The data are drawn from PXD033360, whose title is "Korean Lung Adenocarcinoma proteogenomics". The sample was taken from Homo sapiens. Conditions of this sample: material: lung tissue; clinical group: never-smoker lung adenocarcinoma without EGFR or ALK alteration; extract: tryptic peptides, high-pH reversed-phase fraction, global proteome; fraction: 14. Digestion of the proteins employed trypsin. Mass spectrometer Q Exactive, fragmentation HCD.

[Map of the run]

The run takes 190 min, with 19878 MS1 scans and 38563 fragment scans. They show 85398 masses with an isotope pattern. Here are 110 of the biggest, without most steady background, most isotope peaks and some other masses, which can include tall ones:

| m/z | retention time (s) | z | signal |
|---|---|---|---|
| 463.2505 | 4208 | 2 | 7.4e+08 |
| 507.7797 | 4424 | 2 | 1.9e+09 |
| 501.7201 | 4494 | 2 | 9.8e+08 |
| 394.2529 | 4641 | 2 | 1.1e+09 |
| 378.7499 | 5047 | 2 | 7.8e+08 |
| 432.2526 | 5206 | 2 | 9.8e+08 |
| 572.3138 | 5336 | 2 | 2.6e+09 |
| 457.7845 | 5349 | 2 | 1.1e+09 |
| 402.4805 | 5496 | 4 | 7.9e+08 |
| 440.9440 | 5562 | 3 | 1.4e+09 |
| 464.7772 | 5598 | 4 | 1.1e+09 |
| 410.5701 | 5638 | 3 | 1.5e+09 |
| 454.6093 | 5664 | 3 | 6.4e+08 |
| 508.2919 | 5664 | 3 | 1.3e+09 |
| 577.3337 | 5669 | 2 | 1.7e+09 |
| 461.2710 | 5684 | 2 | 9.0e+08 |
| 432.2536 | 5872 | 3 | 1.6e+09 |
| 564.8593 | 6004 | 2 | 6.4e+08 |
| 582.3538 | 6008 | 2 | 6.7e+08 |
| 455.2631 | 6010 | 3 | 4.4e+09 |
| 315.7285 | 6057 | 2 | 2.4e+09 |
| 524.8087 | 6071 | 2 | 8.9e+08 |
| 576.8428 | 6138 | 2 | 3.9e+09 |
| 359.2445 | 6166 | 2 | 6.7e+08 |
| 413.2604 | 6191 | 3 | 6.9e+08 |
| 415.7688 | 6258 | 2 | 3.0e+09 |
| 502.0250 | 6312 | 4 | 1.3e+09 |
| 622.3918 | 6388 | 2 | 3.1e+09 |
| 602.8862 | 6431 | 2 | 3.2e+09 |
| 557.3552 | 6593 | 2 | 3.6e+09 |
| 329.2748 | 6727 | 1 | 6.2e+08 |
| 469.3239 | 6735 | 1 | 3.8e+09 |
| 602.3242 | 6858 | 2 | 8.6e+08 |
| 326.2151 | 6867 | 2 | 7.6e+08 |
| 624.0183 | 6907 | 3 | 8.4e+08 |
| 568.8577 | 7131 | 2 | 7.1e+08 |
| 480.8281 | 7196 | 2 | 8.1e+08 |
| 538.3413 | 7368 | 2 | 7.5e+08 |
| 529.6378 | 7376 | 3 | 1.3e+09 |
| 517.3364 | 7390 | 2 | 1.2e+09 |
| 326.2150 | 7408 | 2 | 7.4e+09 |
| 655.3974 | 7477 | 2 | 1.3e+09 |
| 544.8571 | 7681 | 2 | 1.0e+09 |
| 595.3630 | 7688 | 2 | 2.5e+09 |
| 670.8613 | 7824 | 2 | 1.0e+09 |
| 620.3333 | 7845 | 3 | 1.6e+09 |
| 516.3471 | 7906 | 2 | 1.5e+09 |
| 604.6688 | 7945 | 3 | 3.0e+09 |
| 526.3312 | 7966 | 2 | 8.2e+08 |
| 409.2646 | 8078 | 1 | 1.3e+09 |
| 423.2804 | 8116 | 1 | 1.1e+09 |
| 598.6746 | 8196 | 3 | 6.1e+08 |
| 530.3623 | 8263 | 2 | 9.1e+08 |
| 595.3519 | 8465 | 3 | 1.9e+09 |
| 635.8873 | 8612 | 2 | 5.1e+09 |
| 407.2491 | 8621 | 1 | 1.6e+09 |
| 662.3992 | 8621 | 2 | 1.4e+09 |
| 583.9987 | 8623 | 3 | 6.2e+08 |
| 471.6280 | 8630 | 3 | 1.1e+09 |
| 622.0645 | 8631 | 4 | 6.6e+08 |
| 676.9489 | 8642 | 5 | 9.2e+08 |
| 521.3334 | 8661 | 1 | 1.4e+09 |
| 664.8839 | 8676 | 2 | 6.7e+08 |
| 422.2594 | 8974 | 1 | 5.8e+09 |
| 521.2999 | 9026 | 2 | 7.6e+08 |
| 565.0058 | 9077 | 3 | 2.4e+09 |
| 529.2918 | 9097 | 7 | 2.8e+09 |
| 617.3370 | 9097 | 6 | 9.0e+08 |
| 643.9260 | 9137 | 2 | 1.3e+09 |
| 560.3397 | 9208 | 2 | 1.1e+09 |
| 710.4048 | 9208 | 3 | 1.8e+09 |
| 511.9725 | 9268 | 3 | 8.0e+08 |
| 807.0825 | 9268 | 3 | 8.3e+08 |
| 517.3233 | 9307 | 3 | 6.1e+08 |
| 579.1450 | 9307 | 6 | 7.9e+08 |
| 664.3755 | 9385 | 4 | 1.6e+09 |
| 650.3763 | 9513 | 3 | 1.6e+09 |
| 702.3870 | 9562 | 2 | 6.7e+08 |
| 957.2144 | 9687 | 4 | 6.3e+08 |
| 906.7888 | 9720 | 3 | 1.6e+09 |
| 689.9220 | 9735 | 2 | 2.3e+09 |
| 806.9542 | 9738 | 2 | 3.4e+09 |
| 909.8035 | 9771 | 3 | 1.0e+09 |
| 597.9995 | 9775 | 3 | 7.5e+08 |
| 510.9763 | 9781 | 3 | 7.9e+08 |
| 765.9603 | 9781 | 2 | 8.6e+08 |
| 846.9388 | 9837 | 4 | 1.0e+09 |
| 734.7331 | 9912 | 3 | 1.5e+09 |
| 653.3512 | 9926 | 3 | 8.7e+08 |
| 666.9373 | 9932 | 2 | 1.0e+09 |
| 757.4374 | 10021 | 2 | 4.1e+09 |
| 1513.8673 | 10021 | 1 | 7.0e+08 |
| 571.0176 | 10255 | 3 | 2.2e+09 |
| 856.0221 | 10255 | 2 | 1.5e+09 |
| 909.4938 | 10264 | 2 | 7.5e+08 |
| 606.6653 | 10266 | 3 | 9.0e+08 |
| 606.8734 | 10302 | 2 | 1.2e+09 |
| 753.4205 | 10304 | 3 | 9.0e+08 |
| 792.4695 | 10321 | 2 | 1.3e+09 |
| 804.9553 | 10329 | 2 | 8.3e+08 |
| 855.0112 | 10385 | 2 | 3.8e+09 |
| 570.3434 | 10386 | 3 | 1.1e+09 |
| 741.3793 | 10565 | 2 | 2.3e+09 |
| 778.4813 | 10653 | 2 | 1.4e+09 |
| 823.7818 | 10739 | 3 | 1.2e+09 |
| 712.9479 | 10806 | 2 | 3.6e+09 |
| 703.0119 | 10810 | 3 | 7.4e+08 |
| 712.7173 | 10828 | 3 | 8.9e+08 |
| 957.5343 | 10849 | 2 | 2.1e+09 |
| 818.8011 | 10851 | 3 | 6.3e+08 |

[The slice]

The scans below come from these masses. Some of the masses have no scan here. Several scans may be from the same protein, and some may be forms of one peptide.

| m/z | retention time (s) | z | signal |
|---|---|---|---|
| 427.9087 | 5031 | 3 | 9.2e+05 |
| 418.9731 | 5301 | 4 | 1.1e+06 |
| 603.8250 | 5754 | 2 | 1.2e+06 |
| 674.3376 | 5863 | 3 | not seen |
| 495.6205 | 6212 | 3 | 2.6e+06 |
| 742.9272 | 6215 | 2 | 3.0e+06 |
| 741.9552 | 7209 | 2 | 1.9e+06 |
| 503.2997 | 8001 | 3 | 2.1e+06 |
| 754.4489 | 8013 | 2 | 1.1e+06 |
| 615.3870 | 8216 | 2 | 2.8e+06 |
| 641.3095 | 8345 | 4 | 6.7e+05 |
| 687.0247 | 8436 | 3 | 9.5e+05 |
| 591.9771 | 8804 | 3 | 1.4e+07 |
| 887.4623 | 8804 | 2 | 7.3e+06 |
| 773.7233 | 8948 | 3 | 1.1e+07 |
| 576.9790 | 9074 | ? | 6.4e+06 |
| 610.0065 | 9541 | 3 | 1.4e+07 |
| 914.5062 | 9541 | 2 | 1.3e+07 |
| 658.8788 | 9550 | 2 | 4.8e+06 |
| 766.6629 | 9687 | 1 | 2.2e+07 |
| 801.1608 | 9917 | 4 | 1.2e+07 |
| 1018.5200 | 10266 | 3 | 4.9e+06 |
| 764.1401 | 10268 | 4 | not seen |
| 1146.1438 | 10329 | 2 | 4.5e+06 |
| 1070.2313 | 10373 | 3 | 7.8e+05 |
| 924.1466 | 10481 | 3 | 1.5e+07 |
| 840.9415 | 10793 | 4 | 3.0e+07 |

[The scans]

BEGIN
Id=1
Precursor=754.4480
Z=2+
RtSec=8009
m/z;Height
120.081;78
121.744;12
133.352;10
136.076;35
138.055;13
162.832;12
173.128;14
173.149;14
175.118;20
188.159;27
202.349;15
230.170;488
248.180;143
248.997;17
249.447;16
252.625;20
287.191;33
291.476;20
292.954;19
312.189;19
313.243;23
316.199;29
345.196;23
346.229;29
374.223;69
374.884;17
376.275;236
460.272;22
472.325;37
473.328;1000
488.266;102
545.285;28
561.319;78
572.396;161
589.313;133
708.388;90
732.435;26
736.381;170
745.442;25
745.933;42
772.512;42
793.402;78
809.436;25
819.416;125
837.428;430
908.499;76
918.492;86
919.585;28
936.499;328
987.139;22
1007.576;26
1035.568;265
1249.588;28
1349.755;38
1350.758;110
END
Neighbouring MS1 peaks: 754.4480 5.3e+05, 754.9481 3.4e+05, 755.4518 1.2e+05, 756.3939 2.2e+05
Hits: {"(tmt)-GSNTFTVVPK(tmt)": "99%"}
Identified fragments: 473.328 = y2, 230.170 = whole tag, 837.428 = b6, 936.499 = b7, 1035.568 = b8, 376.275 = y1, 736.381 = b5, 572.396 = y3, 589.313 = b4, 819.416 = b6-H2O, 488.266 = b3, 708.388 = a5, 918.492 = b7-H2O, 561.319 = a4, 120.081 = imm(F), 908.499 = a7, 374.223 = b2, 745.933 = parent-NH3^2, 772.512 = y5, 287.191 = b1, 346.229 = a2, 919.585 = y6, 1007.576 = a8, 745.442 = parent-H2O^2, 809.436 = a6, 460.272 = a3

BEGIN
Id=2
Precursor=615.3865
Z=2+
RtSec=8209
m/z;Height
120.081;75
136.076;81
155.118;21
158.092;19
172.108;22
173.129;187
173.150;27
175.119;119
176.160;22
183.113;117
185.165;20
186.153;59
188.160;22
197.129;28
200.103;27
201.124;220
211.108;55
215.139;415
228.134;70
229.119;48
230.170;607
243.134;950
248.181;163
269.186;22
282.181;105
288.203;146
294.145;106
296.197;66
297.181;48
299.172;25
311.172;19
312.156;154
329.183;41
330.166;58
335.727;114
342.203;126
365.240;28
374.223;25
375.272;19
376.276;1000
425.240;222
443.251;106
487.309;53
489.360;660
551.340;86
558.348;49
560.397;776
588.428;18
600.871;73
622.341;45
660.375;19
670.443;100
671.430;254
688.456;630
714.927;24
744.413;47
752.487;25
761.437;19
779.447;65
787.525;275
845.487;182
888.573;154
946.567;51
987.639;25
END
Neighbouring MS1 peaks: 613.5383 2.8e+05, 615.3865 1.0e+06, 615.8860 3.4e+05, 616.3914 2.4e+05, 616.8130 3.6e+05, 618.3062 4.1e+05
Hits: {"LEVTVQALK(tmt)": "99%"}
Identified fragments: 376.276 = y1, 243.134 = b2, 560.397 = y3, 489.360 = y2, 688.456 = y4, 230.170 = whole tag, 215.139 = a2, 787.525 = y5, 671.430 = y4-NH3, 425.240 = b4-H2O, 201.124 = VT internal, 173.129 = VT-CO internal, 312.156 = EVT-H2O internal, 888.573 = y6, 342.203 = b3, 183.113 = VT-H2O internal, 443.251 = b4, 670.443 = y4-H2O, 228.134 = VQ internal, 330.166 = EVT internal, 211.108 = EV-H2O internal, 229.119 = EV internal, 329.183 = TVQ internal, 200.103 = QA internal, 987.639 = y7, 299.172 = VQA internal, 172.108 = QA-CO internal, 311.172 = TVQ-H2O internal

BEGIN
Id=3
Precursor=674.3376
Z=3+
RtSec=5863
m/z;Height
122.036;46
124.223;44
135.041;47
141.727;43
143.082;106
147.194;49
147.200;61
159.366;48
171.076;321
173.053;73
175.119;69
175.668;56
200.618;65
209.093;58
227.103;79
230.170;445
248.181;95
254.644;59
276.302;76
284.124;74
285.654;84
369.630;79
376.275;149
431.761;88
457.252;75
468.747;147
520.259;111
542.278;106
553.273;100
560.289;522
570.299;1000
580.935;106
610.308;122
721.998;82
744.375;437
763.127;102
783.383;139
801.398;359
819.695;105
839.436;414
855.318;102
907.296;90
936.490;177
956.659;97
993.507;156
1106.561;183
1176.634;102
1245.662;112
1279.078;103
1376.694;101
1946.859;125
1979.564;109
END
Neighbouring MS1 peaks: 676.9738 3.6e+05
Hits: not identified

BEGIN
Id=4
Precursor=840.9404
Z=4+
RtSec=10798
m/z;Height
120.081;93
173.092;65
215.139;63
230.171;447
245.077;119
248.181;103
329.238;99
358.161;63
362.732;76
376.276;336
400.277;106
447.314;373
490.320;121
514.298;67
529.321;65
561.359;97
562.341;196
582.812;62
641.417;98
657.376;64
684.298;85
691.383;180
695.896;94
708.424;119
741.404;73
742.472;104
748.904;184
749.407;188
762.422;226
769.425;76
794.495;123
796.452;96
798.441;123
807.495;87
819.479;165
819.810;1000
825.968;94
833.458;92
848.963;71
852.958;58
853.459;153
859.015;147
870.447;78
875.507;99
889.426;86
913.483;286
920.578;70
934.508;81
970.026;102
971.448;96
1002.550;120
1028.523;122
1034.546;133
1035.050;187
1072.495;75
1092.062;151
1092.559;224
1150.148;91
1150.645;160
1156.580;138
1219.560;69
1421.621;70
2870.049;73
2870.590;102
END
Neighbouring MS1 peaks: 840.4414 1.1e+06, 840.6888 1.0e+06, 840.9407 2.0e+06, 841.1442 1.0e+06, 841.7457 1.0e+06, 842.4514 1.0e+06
Hits: {"(tmt)-VAEQAANDLRAQVTELEDELTAAEDAK(tmt) at M+2": "99%"}
Identified fragments: 230.171 = whole tag, 447.314 = y2, 376.276 = y1, 762.422 = y5, 1092.559 = b18^2 13C, 562.341 = y3, 749.407 = b12^2 13C, 1035.050 = b17^2 13C, 748.904 = b12^2, 691.383 = y4, 1092.062 = b18^2, 1156.580 = b19^2, 1034.546 = b17^2, 798.441 = b13^2, 1028.523 = b8, 400.277 = b2, 970.026 = b16^2, 329.238 = b1, 833.458 = y6, 934.508 = y7, 848.963 = b14^2, 529.321 = b3, 657.376 = b4, 358.161 = LED internal

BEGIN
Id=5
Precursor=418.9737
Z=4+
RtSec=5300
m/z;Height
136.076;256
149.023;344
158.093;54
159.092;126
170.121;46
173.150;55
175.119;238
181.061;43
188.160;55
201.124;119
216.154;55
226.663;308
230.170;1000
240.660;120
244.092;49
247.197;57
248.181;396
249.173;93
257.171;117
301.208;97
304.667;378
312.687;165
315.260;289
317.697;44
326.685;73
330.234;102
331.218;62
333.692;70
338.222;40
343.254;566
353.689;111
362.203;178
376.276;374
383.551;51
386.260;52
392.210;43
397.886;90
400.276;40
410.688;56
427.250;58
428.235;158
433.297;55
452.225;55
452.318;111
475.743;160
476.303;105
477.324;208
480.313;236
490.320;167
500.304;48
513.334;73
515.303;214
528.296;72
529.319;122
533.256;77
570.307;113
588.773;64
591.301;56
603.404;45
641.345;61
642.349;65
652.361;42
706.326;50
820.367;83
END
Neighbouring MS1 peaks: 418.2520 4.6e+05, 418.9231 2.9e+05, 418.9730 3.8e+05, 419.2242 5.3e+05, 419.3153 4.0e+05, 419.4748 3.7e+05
Hits: {"(tmt)-LHQDINDYNRR": "99%"}
Identified fragments: 230.170 = whole tag, 343.254 = b1, 304.667 = y4^2, 315.260 = a1, 136.076 = imm(Y), 175.119 = y1, 480.313 = b2, 362.203 = b4^2, 475.743 = y7^2, 428.235 = y3-NH3, 240.660 = b2^2, 353.689 = b4-NH3^2, 452.318 = a2, 820.367 = y6-NH3, 533.256 = y8^2, 588.773 = y9-NH3^2, 331.218 = y2, 427.250 = y3-H2O, 591.301 = y4-NH3, 410.688 = y6-NH3^2, 158.093 = y1-NH3, 706.326 = y5-NH3

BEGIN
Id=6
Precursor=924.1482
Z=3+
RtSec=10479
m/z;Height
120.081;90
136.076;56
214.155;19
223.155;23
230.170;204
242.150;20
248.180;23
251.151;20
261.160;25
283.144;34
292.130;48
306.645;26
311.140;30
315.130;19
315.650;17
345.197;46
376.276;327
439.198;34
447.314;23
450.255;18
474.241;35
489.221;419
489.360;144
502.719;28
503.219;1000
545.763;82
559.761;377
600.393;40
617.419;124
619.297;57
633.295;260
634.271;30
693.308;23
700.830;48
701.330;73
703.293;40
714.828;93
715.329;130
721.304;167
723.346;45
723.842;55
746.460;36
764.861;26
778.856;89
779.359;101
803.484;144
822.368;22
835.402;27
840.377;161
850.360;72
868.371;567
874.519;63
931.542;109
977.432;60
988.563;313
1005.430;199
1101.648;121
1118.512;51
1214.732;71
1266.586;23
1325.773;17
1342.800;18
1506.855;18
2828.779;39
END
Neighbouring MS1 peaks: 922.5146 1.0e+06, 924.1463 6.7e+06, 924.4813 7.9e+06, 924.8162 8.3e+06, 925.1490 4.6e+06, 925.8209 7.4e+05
Hits: {"(tmt)-DEC(cam)SFHIFYQLLGGAGEQLK(tmt)": "99%"}
Identified fragments: 503.219 = b6^2, 868.371 = b5, 559.761 = b7^2, 376.276 = y1, 988.563 = y8, 633.295 = b8^2, 230.170 = whole tag, 1005.430 = b6, 721.304 = b4, 840.377 = a5, 803.484 = y5, 489.360 = y2, 715.329 = b9^2 13C, 617.419 = y3, 1101.648 = y9, 931.542 = y7, 779.359 = b10^2 13C, 714.828 = b9^2, 120.081 = imm(F), 778.856 = b10^2, 850.360 = b5-H2O, 1214.732 = y10, 874.519 = y6, 977.432 = a6, 136.076 = imm(Y), 1118.512 = b7, 292.130 = YQ internal, 345.197 = b1, 703.293 = b4-H2O, 600.393 = y3-NH3, 746.460 = y4, 474.241 = b2, 283.144 = FY-CO internal, 439.198 = FYQ internal, 634.271 = b3, 311.140 = FY internal, 835.402 = b11^2, 261.160 = IF internal, 693.308 = a4, 223.155 = HI-CO internal, 242.150 = QL internal, 251.151 = HI internal, 214.155 = QL-CO internal, 315.130 = GEQ internal, 1342.800 = y11, 1325.773 = y11-NH3

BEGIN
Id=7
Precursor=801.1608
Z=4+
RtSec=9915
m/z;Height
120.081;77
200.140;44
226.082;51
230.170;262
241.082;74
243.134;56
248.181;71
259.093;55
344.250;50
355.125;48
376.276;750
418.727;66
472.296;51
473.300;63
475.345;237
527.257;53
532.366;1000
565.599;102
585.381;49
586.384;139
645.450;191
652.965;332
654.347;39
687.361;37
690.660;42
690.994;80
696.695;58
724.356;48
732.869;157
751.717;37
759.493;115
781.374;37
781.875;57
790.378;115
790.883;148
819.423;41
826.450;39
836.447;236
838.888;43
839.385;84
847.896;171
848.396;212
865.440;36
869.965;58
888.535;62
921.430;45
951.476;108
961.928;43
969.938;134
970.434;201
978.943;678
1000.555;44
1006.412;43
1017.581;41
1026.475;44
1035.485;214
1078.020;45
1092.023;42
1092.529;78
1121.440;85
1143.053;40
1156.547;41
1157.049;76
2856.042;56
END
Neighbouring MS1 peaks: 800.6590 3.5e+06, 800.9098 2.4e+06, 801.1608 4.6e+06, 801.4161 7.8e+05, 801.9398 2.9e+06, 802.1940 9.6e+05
Hits: {"(tmt)-RTSFDDRLEDDDFDLIEENLGVK(tmt) at M+2": "99%"}
Identified fragments: 532.366 = y3, 376.276 = y1, 978.943 = b14^2, 652.965 = b14^3, 230.170 = whole tag, 475.345 = y2, 836.447 = b5, 1035.485 = b15^2, 848.396 = b12^2 13C, 970.434 = b14-NH3^2, 645.450 = y4, 847.896 = b12^2, 732.869 = b10^2, 790.883 = b11^2 13C, 969.938 = b14-H2O^2, 790.378 = b11^2, 759.493 = y5, 951.476 = b6, 565.599 = b12^3, 839.385 = b12-NH3^2, 690.994 = b15^3 13C, 1092.529 = b16^2 13C, 120.081 = imm(F), 1157.049 = b17^2 13C, 241.082 = EE-H2O internal, 418.727 = b5^2, 888.535 = y6, 781.875 = b11-NH3^2, 243.134 = LE internal, 259.093 = EE internal, 527.257 = b11^3, 724.356 = b10-NH3^2, 921.430 = b13^2, 1000.555 = y7-NH3, 1026.475 = b15-H2O^2, 838.888 = b12-H2O^2, 1092.023 = b16^2, 690.660 = b15^3, 819.423 = b5-NH3, 1017.581 = y7, 1156.547 = b17^2, 781.374 = b11-H2O^2

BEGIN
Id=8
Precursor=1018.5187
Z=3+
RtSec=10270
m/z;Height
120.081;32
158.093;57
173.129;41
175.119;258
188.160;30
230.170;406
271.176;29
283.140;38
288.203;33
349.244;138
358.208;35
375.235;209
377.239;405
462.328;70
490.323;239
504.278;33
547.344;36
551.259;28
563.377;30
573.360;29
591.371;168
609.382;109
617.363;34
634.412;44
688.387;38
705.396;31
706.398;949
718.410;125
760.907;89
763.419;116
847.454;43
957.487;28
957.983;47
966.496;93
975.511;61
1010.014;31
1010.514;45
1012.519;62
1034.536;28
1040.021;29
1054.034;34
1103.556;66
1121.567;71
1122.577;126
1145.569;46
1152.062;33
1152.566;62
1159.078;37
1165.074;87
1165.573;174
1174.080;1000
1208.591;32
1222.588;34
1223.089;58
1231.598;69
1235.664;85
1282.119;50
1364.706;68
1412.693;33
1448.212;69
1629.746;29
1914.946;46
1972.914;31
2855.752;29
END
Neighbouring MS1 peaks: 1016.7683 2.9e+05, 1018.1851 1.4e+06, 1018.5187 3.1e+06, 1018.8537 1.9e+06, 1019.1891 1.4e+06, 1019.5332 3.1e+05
Hits: {"(tmt)-FLTN(deam)GPSSSPGQERELFQETLESLR at M+1": "90%"}
Identified fragments: 1174.080 = y21^2, 706.398 = b4, 230.170 = whole tag, 377.239 = b1, 175.119 = y1, 490.323 = b2, 375.235 = y3, 1165.573 = y21-NH3^2, 591.371 = b3, 349.244 = a1, 1122.577 = y9, 718.410 = y6, 763.419 = b5, 966.496 = y16^2, 760.907 = y12^2, 1165.074 = y21-H2O^2, 1235.664 = y10, 1121.567 = b9, 462.328 = a2, 1231.598 = y22^2, 1364.706 = y11, 1103.556 = b18^2, 1012.519 = parent-NH3^3, 975.511 = y8, 1223.089 = y22-NH3^2, 158.093 = y1-NH3, 1282.119 = y23^2, 957.983 = y16-NH3^2, 1914.946 = y16-NH3, 1145.569 = y20^2, 1010.514 = y17^2 13C, 847.454 = y7, 283.140 = PGQ internal, 688.387 = b4-H2O, 1159.078 = b19-H2O^2, 358.208 = y3-NH3, 617.363 = y5, 1222.588 = y22-H2O^2, 288.203 = y2, 504.278 = y4, 120.081 = imm(F), 1010.014 = y17^2, 563.377 = a3, 271.176 = y2-NH3, 573.360 = b3-H2O, 1034.536 = b8

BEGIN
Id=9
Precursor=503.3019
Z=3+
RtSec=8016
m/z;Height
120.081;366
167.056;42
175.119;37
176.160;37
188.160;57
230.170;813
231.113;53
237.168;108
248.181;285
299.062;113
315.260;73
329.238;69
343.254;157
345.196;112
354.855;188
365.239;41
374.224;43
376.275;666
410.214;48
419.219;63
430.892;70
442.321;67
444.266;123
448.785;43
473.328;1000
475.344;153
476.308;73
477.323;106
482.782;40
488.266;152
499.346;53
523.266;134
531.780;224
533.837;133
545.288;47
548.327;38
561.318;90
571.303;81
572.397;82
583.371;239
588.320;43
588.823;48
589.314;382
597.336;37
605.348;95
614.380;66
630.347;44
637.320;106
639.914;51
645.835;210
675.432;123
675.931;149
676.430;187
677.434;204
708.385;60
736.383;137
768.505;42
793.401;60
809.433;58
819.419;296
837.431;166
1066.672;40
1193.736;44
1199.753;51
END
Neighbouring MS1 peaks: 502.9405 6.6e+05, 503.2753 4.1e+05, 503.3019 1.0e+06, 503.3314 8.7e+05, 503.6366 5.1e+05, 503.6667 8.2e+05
The same neutral mass as scan 1, at another charge and at about the same time. Shared peaks include scan 1's b2, b3, b4, b5, b6, y1, y2 and y3.
Hits: {"(tmt)-GSNTFTVVPK(tmt)": "99%"}
Identified fragments: 473.328 = y2, 230.170 = whole tag, 376.275 = y1, 589.314 = b4, 120.081 = imm(F), 819.419 = b6-H2O, 837.431 = b6, 488.266 = b3, 736.383 = b5, 237.168 = y2^2, 561.318 = a4, 572.397 = y3, 571.303 = b4-H2O, 708.385 = a5, 809.433 = a6, 374.224 = b2

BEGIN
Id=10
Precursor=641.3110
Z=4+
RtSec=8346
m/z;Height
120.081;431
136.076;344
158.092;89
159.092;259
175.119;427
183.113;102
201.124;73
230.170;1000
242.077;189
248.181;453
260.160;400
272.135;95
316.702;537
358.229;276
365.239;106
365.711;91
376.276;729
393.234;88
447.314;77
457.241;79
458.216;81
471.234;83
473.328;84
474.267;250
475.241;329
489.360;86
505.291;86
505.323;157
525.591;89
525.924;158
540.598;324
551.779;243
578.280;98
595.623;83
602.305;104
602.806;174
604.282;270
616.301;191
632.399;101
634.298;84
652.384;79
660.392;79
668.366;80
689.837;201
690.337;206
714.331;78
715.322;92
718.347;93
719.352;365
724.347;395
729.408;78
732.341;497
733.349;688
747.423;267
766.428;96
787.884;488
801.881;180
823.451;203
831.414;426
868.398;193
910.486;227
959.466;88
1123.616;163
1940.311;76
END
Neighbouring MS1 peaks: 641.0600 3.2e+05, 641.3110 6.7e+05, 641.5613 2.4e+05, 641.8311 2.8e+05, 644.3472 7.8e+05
Hits: {"(tmt)-QFYYRDEFSHQVQEWNR at M+1": "99%"}
Identified fragments: 230.170 = whole tag, 733.349 = b9^2, 732.341 = y5, 120.081 = imm(F), 175.119 = y1, 724.347 = b9-H2O^2, 136.076 = imm(Y), 475.241 = y3, 358.229 = b1, 604.282 = y4, 159.092 = imm(W), 551.779 = b6^2, 690.337 = b8^2 13C, 689.837 = b8^2, 616.301 = b7^2, 801.881 = b10^2, 272.135 = y2-NH3, 715.322 = y5-NH3, 158.092 = y1-NH3, 959.466 = y7, 505.291 = b2, 471.234 = y7-H2O^2, 458.216 = y3-NH3, 668.366 = b3, 714.331 = y5-H2O

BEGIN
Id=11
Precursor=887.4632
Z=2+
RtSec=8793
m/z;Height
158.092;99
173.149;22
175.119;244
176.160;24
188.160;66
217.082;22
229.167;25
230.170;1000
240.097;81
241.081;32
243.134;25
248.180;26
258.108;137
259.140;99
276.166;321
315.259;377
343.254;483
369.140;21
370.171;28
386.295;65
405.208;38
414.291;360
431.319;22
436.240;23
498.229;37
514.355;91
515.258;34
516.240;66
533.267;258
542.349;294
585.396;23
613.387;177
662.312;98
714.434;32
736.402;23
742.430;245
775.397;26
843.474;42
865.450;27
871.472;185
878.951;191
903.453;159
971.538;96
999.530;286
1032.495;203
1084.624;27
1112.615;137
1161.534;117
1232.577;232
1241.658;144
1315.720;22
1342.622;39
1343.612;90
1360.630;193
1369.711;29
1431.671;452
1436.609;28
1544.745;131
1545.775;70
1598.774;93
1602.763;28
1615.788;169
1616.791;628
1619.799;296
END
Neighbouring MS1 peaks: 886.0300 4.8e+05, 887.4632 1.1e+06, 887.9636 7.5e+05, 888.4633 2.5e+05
Hits: {"(tmt)-LAQAEEQLEQETR": "99%"}
Identified fragments: 230.170 = whole tag, 343.254 = b1, 1431.671 = y12, 315.259 = a1, 414.291 = b2, 276.166 = y2, 542.349 = b3, 999.530 = b7, 533.267 = y4, 742.430 = b5, 175.119 = y1, 1232.577 = y10, 1032.495 = y8, 1360.630 = y11, 878.951 = parent-NH3^2, 871.472 = b6, 613.387 = b4, 903.453 = y7, 1241.658 = b9, 1112.615 = b8, 258.108 = EQ internal, 1161.534 = y9, 158.092 = y1-NH3, 259.140 = y2-NH3, 662.312 = y5, 971.538 = a7, 514.355 = a3, 1343.612 = y11-NH3, 240.097 = EQ-H2O internal, 516.240 = y4-NH3, 386.295 = a2, 843.474 = a6, 1342.622 = y11-H2O, 405.208 = y3, 515.258 = y4-H2O, 714.434 = a5, 1369.711 = b10, 1084.624 = a8, 775.397 = y6, 243.134 = LE internal, 585.396 = a4

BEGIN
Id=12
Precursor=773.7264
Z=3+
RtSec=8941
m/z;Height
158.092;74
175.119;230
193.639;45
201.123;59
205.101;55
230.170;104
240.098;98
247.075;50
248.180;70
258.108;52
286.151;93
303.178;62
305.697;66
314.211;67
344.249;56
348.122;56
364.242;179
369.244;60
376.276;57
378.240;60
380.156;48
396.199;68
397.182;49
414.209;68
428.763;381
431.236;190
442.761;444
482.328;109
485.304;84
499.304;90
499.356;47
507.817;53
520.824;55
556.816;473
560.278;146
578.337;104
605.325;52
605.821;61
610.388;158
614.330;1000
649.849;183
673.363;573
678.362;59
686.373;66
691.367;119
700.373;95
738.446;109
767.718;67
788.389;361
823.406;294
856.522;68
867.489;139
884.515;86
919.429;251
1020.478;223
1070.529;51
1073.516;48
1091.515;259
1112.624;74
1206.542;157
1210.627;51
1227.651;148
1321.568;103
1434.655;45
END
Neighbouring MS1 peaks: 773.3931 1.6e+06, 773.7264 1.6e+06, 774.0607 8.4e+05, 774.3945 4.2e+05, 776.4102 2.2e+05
Hits: {"(tmt)-RLQQELDDATMDLEQQR at M+1": "99%"}
Identified fragments: 614.330 = b8^2, 673.363 = y5, 556.816 = b7^2, 442.761 = b5^2, 788.389 = y6, 823.406 = b12^2, 1091.515 = y9, 919.429 = y7, 175.119 = y1, 1020.478 = y8, 431.236 = y3, 649.849 = b9^2, 610.388 = b3-NH3, 1206.542 = y10, 1227.651 = b8, 560.278 = y4, 867.489 = b5-NH3, 691.367 = b10-H2O^2, 482.328 = b2-NH3, 738.446 = b4-NH3, 230.170 = whole tag, 1321.568 = y11, 240.098 = QE-H2O internal, 700.373 = b10^2, 286.151 = y2-NH3, 499.304 = b6^2, 884.515 = b5, 158.092 = y1-NH3, 1112.624 = b7, 856.522 = a5, 414.209 = y3-NH3, 767.718 = parent-NH3^3, 314.211 = b3^2, 305.697 = b3-NH3^2, 303.178 = y2, 605.821 = b8-NH3^2, 378.240 = b4^2, 348.122 = TMD internal, 605.325 = b8-H2O^2, 258.108 = QE internal, 1210.627 = b8-NH3, 247.075 = MD internal, 499.356 = b2, 193.639 = b1^2, 1434.655 = y12

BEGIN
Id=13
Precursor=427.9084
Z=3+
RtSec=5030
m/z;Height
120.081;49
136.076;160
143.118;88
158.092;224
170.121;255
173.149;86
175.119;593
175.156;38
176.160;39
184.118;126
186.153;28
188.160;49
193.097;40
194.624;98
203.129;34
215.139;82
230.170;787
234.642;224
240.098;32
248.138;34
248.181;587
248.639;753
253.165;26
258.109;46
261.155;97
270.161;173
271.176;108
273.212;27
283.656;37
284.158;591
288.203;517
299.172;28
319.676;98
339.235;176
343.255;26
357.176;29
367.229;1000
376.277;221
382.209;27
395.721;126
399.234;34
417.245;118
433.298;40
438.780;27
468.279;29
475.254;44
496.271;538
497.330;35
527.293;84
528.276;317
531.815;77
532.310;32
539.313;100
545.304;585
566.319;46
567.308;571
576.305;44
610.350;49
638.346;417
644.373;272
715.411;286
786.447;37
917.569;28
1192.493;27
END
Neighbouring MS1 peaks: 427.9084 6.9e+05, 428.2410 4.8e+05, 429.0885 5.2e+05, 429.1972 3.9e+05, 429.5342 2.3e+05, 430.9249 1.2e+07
Hits: {"(tmt)-HEAAVQELR": "99%"}
Identified fragments: 367.229 = b1, 230.170 = whole tag, 248.639 = b2^2, 175.119 = y1, 284.158 = b3^2, 545.304 = y4, 567.308 = b3, 496.271 = b2, 288.203 = y2, 638.346 = b4, 528.276 = y4-NH3, 715.411 = y6, 644.373 = y5, 158.092 = y1-NH3, 339.235 = a1, 184.118 = b1^2, 417.245 = y3, 271.176 = y2-NH3, 539.313 = a3, 319.676 = b4^2, 527.293 = y4-H2O, 610.350 = a4, 258.109 = QE internal, 786.447 = y7, 399.234 = y3-H2O, 240.098 = QE-H2O internal, 468.279 = a2, 357.176 = VQE internal, 299.172 = AVQ internal

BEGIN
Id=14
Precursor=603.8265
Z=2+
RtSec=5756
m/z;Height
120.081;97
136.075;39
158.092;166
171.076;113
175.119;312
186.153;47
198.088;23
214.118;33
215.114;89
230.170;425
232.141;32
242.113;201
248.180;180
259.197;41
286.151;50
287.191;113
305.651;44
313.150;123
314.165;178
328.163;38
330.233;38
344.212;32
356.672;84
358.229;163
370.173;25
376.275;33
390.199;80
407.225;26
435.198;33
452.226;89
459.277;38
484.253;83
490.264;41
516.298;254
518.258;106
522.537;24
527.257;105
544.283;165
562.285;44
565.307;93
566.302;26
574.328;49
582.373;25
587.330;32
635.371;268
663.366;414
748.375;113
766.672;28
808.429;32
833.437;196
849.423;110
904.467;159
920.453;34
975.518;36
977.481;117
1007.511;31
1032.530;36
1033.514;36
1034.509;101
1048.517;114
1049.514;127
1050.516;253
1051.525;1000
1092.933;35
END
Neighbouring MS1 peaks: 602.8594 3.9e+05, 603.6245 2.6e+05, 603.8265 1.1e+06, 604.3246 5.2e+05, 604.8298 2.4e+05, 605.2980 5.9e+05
Hits: {"(tmt)-GATGFPGSAGR": "99%"}
Identified fragments: 230.170 = whole tag, 663.366 = b5, 175.119 = y1, 635.371 = a5, 516.298 = b4, 242.113 = PGS internal, 158.092 = y1-NH3, 544.283 = y6, 358.229 = b2, 904.467 = b8, 313.150 = PGSA internal, 287.191 = b1, 748.375 = y8, 849.423 = y9, 527.257 = y6-NH3, 120.081 = imm(F), 215.114 = y2-NH3, 286.151 = y3-NH3, 259.197 = a1, 459.277 = b3, 330.233 = a2, 1032.530 = b10, 975.518 = b9, 920.453 = y10, 232.141 = y2, 370.173 = PGSAG internal

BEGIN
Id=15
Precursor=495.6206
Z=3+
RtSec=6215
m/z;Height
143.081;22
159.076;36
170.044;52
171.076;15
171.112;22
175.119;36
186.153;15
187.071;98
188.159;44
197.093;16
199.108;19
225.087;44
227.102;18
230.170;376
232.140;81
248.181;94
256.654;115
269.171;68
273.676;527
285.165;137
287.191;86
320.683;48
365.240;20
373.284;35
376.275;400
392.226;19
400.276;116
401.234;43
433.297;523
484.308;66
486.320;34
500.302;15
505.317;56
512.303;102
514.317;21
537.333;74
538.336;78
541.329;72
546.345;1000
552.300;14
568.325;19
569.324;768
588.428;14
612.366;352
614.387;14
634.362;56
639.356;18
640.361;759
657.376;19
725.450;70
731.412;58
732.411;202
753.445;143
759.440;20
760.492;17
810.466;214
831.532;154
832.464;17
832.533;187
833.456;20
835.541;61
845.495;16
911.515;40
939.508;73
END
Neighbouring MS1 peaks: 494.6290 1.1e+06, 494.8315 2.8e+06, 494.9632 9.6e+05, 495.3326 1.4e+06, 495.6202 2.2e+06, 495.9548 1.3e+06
Hits: {"(tmt)-GPQGALGEP(ox)GK(tmt)": "90%"}
Identified fragments: 546.345 = y3, 569.324 = b4, 640.361 = b5, 273.676 = y3^2, 433.297 = y2, 376.275 = y1, 230.170 = whole tag, 612.366 = a5, 810.466 = b7, 732.411 = y5, 753.445 = b6, 512.303 = b3, 187.071 = GE internal, 287.191 = b1, 939.508 = b8, 541.329 = a4, 725.450 = a6, 484.308 = a3, 911.515 = a8, 159.076 = GE-CO internal, 143.081 = P(ox)G-CO internal, 171.112 = LG internal, 657.376 = y4-H2O, 845.495 = y6, 171.076 = P(ox)G internal, 552.300 = b4-NH3

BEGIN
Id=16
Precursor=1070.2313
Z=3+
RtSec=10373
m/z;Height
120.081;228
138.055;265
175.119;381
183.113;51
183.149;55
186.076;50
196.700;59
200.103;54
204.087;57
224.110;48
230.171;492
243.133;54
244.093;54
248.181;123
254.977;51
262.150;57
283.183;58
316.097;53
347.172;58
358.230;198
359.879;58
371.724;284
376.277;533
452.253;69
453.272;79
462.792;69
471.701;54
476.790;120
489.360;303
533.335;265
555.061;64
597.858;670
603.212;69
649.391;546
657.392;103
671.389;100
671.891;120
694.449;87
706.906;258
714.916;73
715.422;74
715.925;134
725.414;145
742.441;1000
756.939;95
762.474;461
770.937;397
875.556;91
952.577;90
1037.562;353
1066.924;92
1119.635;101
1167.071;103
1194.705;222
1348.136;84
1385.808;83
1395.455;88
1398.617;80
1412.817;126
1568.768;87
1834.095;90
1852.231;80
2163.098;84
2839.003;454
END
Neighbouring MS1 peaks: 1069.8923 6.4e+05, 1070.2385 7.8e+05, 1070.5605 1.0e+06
Hits: {"(tmt)-RIQDPLIEFAQVC(cam)SSDEDILC(cam)LK(tmt) at M+1": "99%"}
Identified fragments: 742.441 = b4, 597.858 = b8^2, 649.391 = y3, 376.277 = y1, 230.171 = whole tag, 762.474 = y4, 770.937 = b11^2, 489.360 = y2, 371.724 = b4^2, 533.335 = b7^2, 706.906 = b10^2, 120.081 = imm(F), 1194.705 = b8, 725.414 = b4-NH3, 1412.817 = b10, 476.790 = b6^2, 671.891 = b9^2 13C, 1167.071 = b18^2, 1119.635 = y7, 671.389 = b9^2, 875.556 = y5, 952.577 = b6, 1568.768 = y11, 453.272 = PLIE internal, 347.172 = FAQ internal, 243.133 = IE internal, 200.103 = AQ internal, 244.093 = QD internal

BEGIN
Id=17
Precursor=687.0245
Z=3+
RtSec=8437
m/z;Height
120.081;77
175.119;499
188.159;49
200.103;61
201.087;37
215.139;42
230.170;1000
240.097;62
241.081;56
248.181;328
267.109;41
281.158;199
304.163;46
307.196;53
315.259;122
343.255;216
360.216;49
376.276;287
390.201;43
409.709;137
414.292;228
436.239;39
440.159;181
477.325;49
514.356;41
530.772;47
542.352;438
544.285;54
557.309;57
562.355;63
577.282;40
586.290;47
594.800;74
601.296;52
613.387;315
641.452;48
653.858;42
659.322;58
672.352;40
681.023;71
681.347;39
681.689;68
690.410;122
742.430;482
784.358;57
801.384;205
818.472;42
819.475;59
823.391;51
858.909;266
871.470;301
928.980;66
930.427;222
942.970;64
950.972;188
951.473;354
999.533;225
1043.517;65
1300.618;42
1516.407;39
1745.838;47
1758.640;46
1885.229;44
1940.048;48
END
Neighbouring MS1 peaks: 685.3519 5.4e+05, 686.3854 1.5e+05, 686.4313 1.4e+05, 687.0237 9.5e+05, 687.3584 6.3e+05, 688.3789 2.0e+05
Relative to scan 11, the neutral mass is about 285.14 Da heavier. Shared peaks include scan 11's b1, b2, b3, b4, b5, b6, b7 and y1.
Hits: {"(tmt)-LAQAEEQLEQETRER": "99%"}
Identified fragments: 230.170 = whole tag, 175.119 = y1, 742.430 = b5, 542.352 = b3, 613.387 = b4, 871.470 = b6, 858.909 = y14^2, 414.292 = b2, 999.533 = b7, 930.427 = y7-NH3, 343.255 = b1, 801.384 = y6-NH3, 281.158 = y4^2, 409.709 = y6^2, 315.259 = a1, 594.800 = y9^2, 681.023 = parent-H2O^3, 1043.517 = y8-NH3, 942.970 = b14^2, 200.103 = AQ internal, 659.322 = y10^2, 544.285 = y4-NH3, 823.391 = y13^2, 530.772 = y8^2, 586.290 = y9-NH3^2, 304.163 = y2, 1300.618 = y10-NH3, 514.356 = a3, 672.352 = y5-H2O, 681.347 = parent-NH3^3, 201.087 = AE internal

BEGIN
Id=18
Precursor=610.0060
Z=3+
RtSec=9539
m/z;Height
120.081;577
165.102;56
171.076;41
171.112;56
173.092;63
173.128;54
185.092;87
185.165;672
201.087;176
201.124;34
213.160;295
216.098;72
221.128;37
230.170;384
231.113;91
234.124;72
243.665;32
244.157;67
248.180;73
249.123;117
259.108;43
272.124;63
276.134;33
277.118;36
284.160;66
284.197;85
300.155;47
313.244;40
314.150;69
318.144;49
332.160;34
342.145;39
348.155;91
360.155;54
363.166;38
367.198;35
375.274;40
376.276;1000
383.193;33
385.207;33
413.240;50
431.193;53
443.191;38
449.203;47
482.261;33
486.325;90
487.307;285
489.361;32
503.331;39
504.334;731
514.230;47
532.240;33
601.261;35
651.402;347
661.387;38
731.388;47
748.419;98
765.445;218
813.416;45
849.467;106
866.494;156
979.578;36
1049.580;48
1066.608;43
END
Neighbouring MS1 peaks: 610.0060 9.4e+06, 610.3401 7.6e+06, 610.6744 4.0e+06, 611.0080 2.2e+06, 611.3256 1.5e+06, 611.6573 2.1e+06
Hits: {"LVAEFTTSLTNFQK(tmt)": "99%"}
Identified fragments: 376.276 = y1, 504.334 = y2, 185.165 = a2, 120.081 = imm(F), 230.170 = whole tag, 651.402 = y3, 213.160 = b2, 487.307 = y2-NH3, 765.445 = y4, 201.087 = AE internal, 866.494 = y5, 249.123 = FT internal, 849.467 = y5-NH3, 748.419 = y4-NH3, 348.155 = AEF internal, 231.113 = FT-H2O internal, 486.325 = y2-H2O, 284.197 = b3, 216.098 = TN internal, 244.157 = y2-NH3^2, 173.092 = AE-CO internal, 171.112 = VA internal, 173.128 = SL-CO internal, 413.240 = b4, 1049.580 = y7-NH3, 449.203 = AEFT internal, 300.155 = VAE internal, 1066.608 = y7, 259.108 = EF-H2O internal, 363.166 = TNF internal, 221.128 = FT-CO internal, 979.578 = y6, 277.118 = EF internal, 201.124 = SL internal, 276.134 = FQ internal

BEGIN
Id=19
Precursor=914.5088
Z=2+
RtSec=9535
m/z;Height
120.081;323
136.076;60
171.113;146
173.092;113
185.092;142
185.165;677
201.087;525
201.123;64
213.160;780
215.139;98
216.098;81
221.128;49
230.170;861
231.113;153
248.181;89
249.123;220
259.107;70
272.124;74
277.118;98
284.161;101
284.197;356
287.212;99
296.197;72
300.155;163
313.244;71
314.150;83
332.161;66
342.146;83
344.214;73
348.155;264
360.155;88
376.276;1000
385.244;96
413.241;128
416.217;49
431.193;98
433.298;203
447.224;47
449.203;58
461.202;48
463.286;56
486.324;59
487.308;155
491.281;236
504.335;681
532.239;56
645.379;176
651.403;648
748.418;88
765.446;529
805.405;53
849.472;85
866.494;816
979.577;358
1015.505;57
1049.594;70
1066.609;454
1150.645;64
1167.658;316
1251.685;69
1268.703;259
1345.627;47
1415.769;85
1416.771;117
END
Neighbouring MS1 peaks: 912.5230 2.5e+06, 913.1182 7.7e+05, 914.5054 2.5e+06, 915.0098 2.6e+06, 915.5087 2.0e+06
Same neutral mass as scan 18, in a different charge state and at about the same time. Recurring here: that scan's b4, y1, y2, y3, y4, y5, y6 and y7.
Hits: {"LVAEFTTSLTNFQK(tmt)": "99%"}
Identified fragments: 376.276 = y1, 230.170 = whole tag, 866.494 = y5, 213.160 = b2, 504.335 = y2, 185.165 = a2, 651.403 = y3, 765.446 = y4, 201.087 = AE internal, 1066.609 = y7, 979.577 = y6, 284.197 = b3, 120.081 = imm(F), 1167.658 = y8, 348.155 = AEF internal, 1268.703 = y9, 249.123 = FT internal, 300.155 = VAE internal, 487.308 = y2-NH3, 231.113 = FT-H2O internal, 171.113 = VA internal, 413.241 = b4, 1416.771 = y10 13C, 173.092 = AE-CO internal, 277.118 = EF internal, 215.139 = LT internal, 385.244 = a4, 748.418 = y4-NH3, 849.472 = y5-NH3, 1415.769 = y10, 216.098 = TN internal, 259.107 = EF-H2O internal, 1251.685 = y9-NH3, 201.123 = SL internal, 486.324 = y2-H2O, 449.203 = AEFT internal, 221.128 = FT-CO internal, 416.217 = SLTN internal, 447.224 = VAEF internal

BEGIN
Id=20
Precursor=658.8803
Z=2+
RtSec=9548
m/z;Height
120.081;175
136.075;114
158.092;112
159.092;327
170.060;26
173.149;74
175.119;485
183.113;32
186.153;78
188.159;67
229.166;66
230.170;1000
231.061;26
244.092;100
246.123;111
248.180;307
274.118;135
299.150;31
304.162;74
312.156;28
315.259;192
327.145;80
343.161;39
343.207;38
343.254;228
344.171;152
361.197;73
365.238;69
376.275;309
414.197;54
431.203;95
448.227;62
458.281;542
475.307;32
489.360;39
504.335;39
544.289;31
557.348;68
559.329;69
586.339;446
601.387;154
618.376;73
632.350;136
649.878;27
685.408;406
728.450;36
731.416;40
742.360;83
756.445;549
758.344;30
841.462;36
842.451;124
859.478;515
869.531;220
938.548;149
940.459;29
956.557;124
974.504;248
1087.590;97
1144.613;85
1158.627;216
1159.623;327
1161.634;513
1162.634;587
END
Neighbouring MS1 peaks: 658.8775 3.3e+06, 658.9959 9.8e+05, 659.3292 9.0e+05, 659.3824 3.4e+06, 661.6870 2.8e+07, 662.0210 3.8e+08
Hits: {"(tmt)-LDQVALSWR": "99%"}
Identified fragments: 230.170 = whole tag, 756.445 = b5, 458.281 = b2, 859.478 = y7, 175.119 = y1, 586.339 = b3, 685.408 = b4, 159.092 = imm(W), 974.504 = y8, 343.254 = b1, 869.531 = b6, 315.259 = a1, 344.171 = y2-NH3, 938.548 = b7-H2O, 632.350 = y5, 274.118 = SW internal, 956.557 = b7, 842.451 = y7-NH3, 158.092 = y1-NH3, 246.123 = SW-CO internal, 244.092 = DQ internal, 431.203 = y3-NH3, 361.197 = y2, 448.227 = y3, 414.197 = DQVA internal, 731.416 = y6, 343.161 = DQV internal, 841.462 = y7-H2O, 728.450 = a5, 544.289 = y4-NH3, 649.878 = parent-H2O^2

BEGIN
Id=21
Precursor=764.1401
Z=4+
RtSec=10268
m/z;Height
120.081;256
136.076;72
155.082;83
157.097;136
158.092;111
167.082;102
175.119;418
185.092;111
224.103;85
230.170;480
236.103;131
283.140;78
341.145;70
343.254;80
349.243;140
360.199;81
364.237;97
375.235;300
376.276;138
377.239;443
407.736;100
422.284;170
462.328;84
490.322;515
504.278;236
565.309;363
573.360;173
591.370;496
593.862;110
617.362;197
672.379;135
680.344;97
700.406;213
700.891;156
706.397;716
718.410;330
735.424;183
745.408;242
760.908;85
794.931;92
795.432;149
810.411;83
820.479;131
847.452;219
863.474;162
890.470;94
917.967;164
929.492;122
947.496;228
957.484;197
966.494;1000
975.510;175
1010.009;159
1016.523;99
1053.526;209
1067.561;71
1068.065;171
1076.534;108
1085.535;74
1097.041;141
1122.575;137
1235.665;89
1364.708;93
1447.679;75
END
Hits: {"(tmt)-FLTN(deam)GPSSSPGQERELFQETLESLR at M+1": "90%"}
Identified fragments: 966.494 = y16^2, 706.397 = b4, 490.322 = b2, 591.370 = b3, 230.170 = whole tag, 377.239 = b1, 175.119 = y1, 718.410 = y6, 375.235 = y3, 120.081 = imm(F), 745.408 = b5-H2O, 504.278 = y4, 947.496 = b7, 847.452 = y7, 1053.526 = y18^2, 617.362 = y5, 975.510 = y8, 573.360 = b3-H2O, 917.967 = y15^2, 1010.009 = y17^2, 1097.041 = y19^2, 349.243 = a1, 1122.575 = y9, 157.097 = PS-CO internal, 929.492 = b7-H2O, 158.092 = y1-NH3, 185.092 = PS internal, 167.082 = PS-H2O internal, 1016.523 = b8-H2O, 1364.708 = y11, 1235.665 = y10, 760.908 = y12^2, 462.328 = a2, 155.082 = GP internal, 283.140 = PGQ internal

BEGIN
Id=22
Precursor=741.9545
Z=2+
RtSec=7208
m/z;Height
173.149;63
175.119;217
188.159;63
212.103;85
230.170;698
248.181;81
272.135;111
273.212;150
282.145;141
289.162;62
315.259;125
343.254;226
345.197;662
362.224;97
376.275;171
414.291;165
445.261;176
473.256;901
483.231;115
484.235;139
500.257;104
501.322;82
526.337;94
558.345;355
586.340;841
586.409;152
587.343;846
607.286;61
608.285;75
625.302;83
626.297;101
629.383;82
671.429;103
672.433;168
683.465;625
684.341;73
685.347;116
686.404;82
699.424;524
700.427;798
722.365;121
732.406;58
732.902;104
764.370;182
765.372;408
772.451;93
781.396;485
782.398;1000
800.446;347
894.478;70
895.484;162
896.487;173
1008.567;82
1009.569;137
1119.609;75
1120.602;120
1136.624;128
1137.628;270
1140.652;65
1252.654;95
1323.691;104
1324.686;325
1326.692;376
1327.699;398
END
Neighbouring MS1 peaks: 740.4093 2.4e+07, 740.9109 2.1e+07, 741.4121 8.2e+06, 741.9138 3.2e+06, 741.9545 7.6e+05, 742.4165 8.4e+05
Hits: {"(tmt)-LASQGNPPLK(tmt)": "90%"}
Identified fragments: 230.170 = whole tag, 683.465 = y4, 800.446 = b6, 343.254 = b1, 376.275 = y1, 414.291 = b2, 586.409 = y3, 315.259 = a1, 772.451 = a6, 629.383 = b4, 501.322 = b3, 686.404 = b5, 1140.652 = y9
Likely interfering peptide: (tmt)-DQLLPPSPNNR (2+, m/z 740.41): 175.119 = y1, 289.162 = y2, 473.256 = b2, 500.257 = y4, 586.340 = b3, 684.341 = y6, 699.424 = b4, 781.396 = y7, 894.478 = y8

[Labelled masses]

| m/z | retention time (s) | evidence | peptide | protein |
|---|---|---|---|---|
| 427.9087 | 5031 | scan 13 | (tmt)-HEAAVQELR | MYH14 |
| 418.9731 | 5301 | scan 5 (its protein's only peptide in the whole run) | (tmt)-LHQDINDYNRR | RNF170 (rests on one peptide) |
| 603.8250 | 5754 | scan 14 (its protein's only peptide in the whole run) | (tmt)-GATGFPGSAGR | COL5A2 (rests on one peptide) |
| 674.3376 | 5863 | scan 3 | unknown | - |
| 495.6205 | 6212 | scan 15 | (tmt)-GPQGALGEP(ox)GK(tmt) | COL6A2 |
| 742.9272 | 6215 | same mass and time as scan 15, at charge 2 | (tmt)-GPQGALGEP(ox)GK(tmt) | COL6A2 |
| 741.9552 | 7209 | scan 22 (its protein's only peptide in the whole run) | (tmt)-LASQGNPPLK(tmt) | EHHADH (rests on one peptide) |
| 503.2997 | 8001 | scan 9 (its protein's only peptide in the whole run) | (tmt)-GSNTFTVVPK(tmt) | TPRN (rests on one peptide) |
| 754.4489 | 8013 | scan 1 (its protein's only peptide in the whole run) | (tmt)-GSNTFTVVPK(tmt) | TPRN (rests on one peptide) |
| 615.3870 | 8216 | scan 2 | LEVTVQALK(tmt) | MYH14 |
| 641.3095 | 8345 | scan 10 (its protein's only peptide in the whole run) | (tmt)-QFYYRDEFSHQVQEWNR at M+1 | SUPT6H (rests on one peptide) |
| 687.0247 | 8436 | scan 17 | (tmt)-LAQAEEQLEQETRER | MYH14 |
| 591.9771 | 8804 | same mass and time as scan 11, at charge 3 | (tmt)-LAQAEEQLEQETR | MYH14 |
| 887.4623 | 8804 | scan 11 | (tmt)-LAQAEEQLEQETR | MYH14 |
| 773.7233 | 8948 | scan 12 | (tmt)-RLQQELDDATMDLEQQR at M+1 | MYH14 |
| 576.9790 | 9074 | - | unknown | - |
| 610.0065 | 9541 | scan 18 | LVAEFTTSLTNFQK(tmt) | STX7 |
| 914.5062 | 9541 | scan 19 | LVAEFTTSLTNFQK(tmt) | STX7 |
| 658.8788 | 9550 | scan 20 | (tmt)-LDQVALSWR | COL6A2 |
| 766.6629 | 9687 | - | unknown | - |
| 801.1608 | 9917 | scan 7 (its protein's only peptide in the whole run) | (tmt)-RTSFDDRLEDDDFDLIEENLGVK(tmt) at M+2 | SUPT6H (rests on one peptide) |
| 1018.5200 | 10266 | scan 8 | (tmt)-FLTN(deam)GPSSSPGQERELFQETLESLR at M+1 | MYH14 |
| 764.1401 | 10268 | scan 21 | (tmt)-FLTN(deam)GPSSSPGQERELFQETLESLR at M+1 | MYH14 |
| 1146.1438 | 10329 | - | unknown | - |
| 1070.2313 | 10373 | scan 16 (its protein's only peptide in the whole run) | (tmt)-RIQDPLIEFAQVC(cam)SSDEDILC(cam)LK(tmt) at M+1 | SUPT6H (rests on one peptide) |
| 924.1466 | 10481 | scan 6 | (tmt)-DEC(cam)SFHIFYQLLGGAGEQLK(tmt) | MYH14 |
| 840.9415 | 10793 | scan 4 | (tmt)-VAEQAANDLRAQVTELEDELTAAEDAK(tmt) at M+2 | MYH14 |

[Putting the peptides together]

- Scans 2, 4, 6, 8, 11, 12, 13, 17 and 21: 8 peptides of Myosin-14 (MYH14, Q7Z406). These scans cover residues 297-316, 329-353, 1207-1215, 1441-1457, 1553-1579, 1582-1590 and 1840-1854 of its 1995 residues.
- Scans 7, 10 and 16: 3 peptides of Transcription elongation factor SPT6 (SUPT6H, Q7KZ85). These scans cover residues 89-111, 691-707 and 919-941 of its 1726 residues.
- Scans 15 and 20: 2 peptides of Collagen alpha-2(VI) chain (COL6A2, P12110). These scans cover residues 87-95 and 475-485 of its 1019 residues.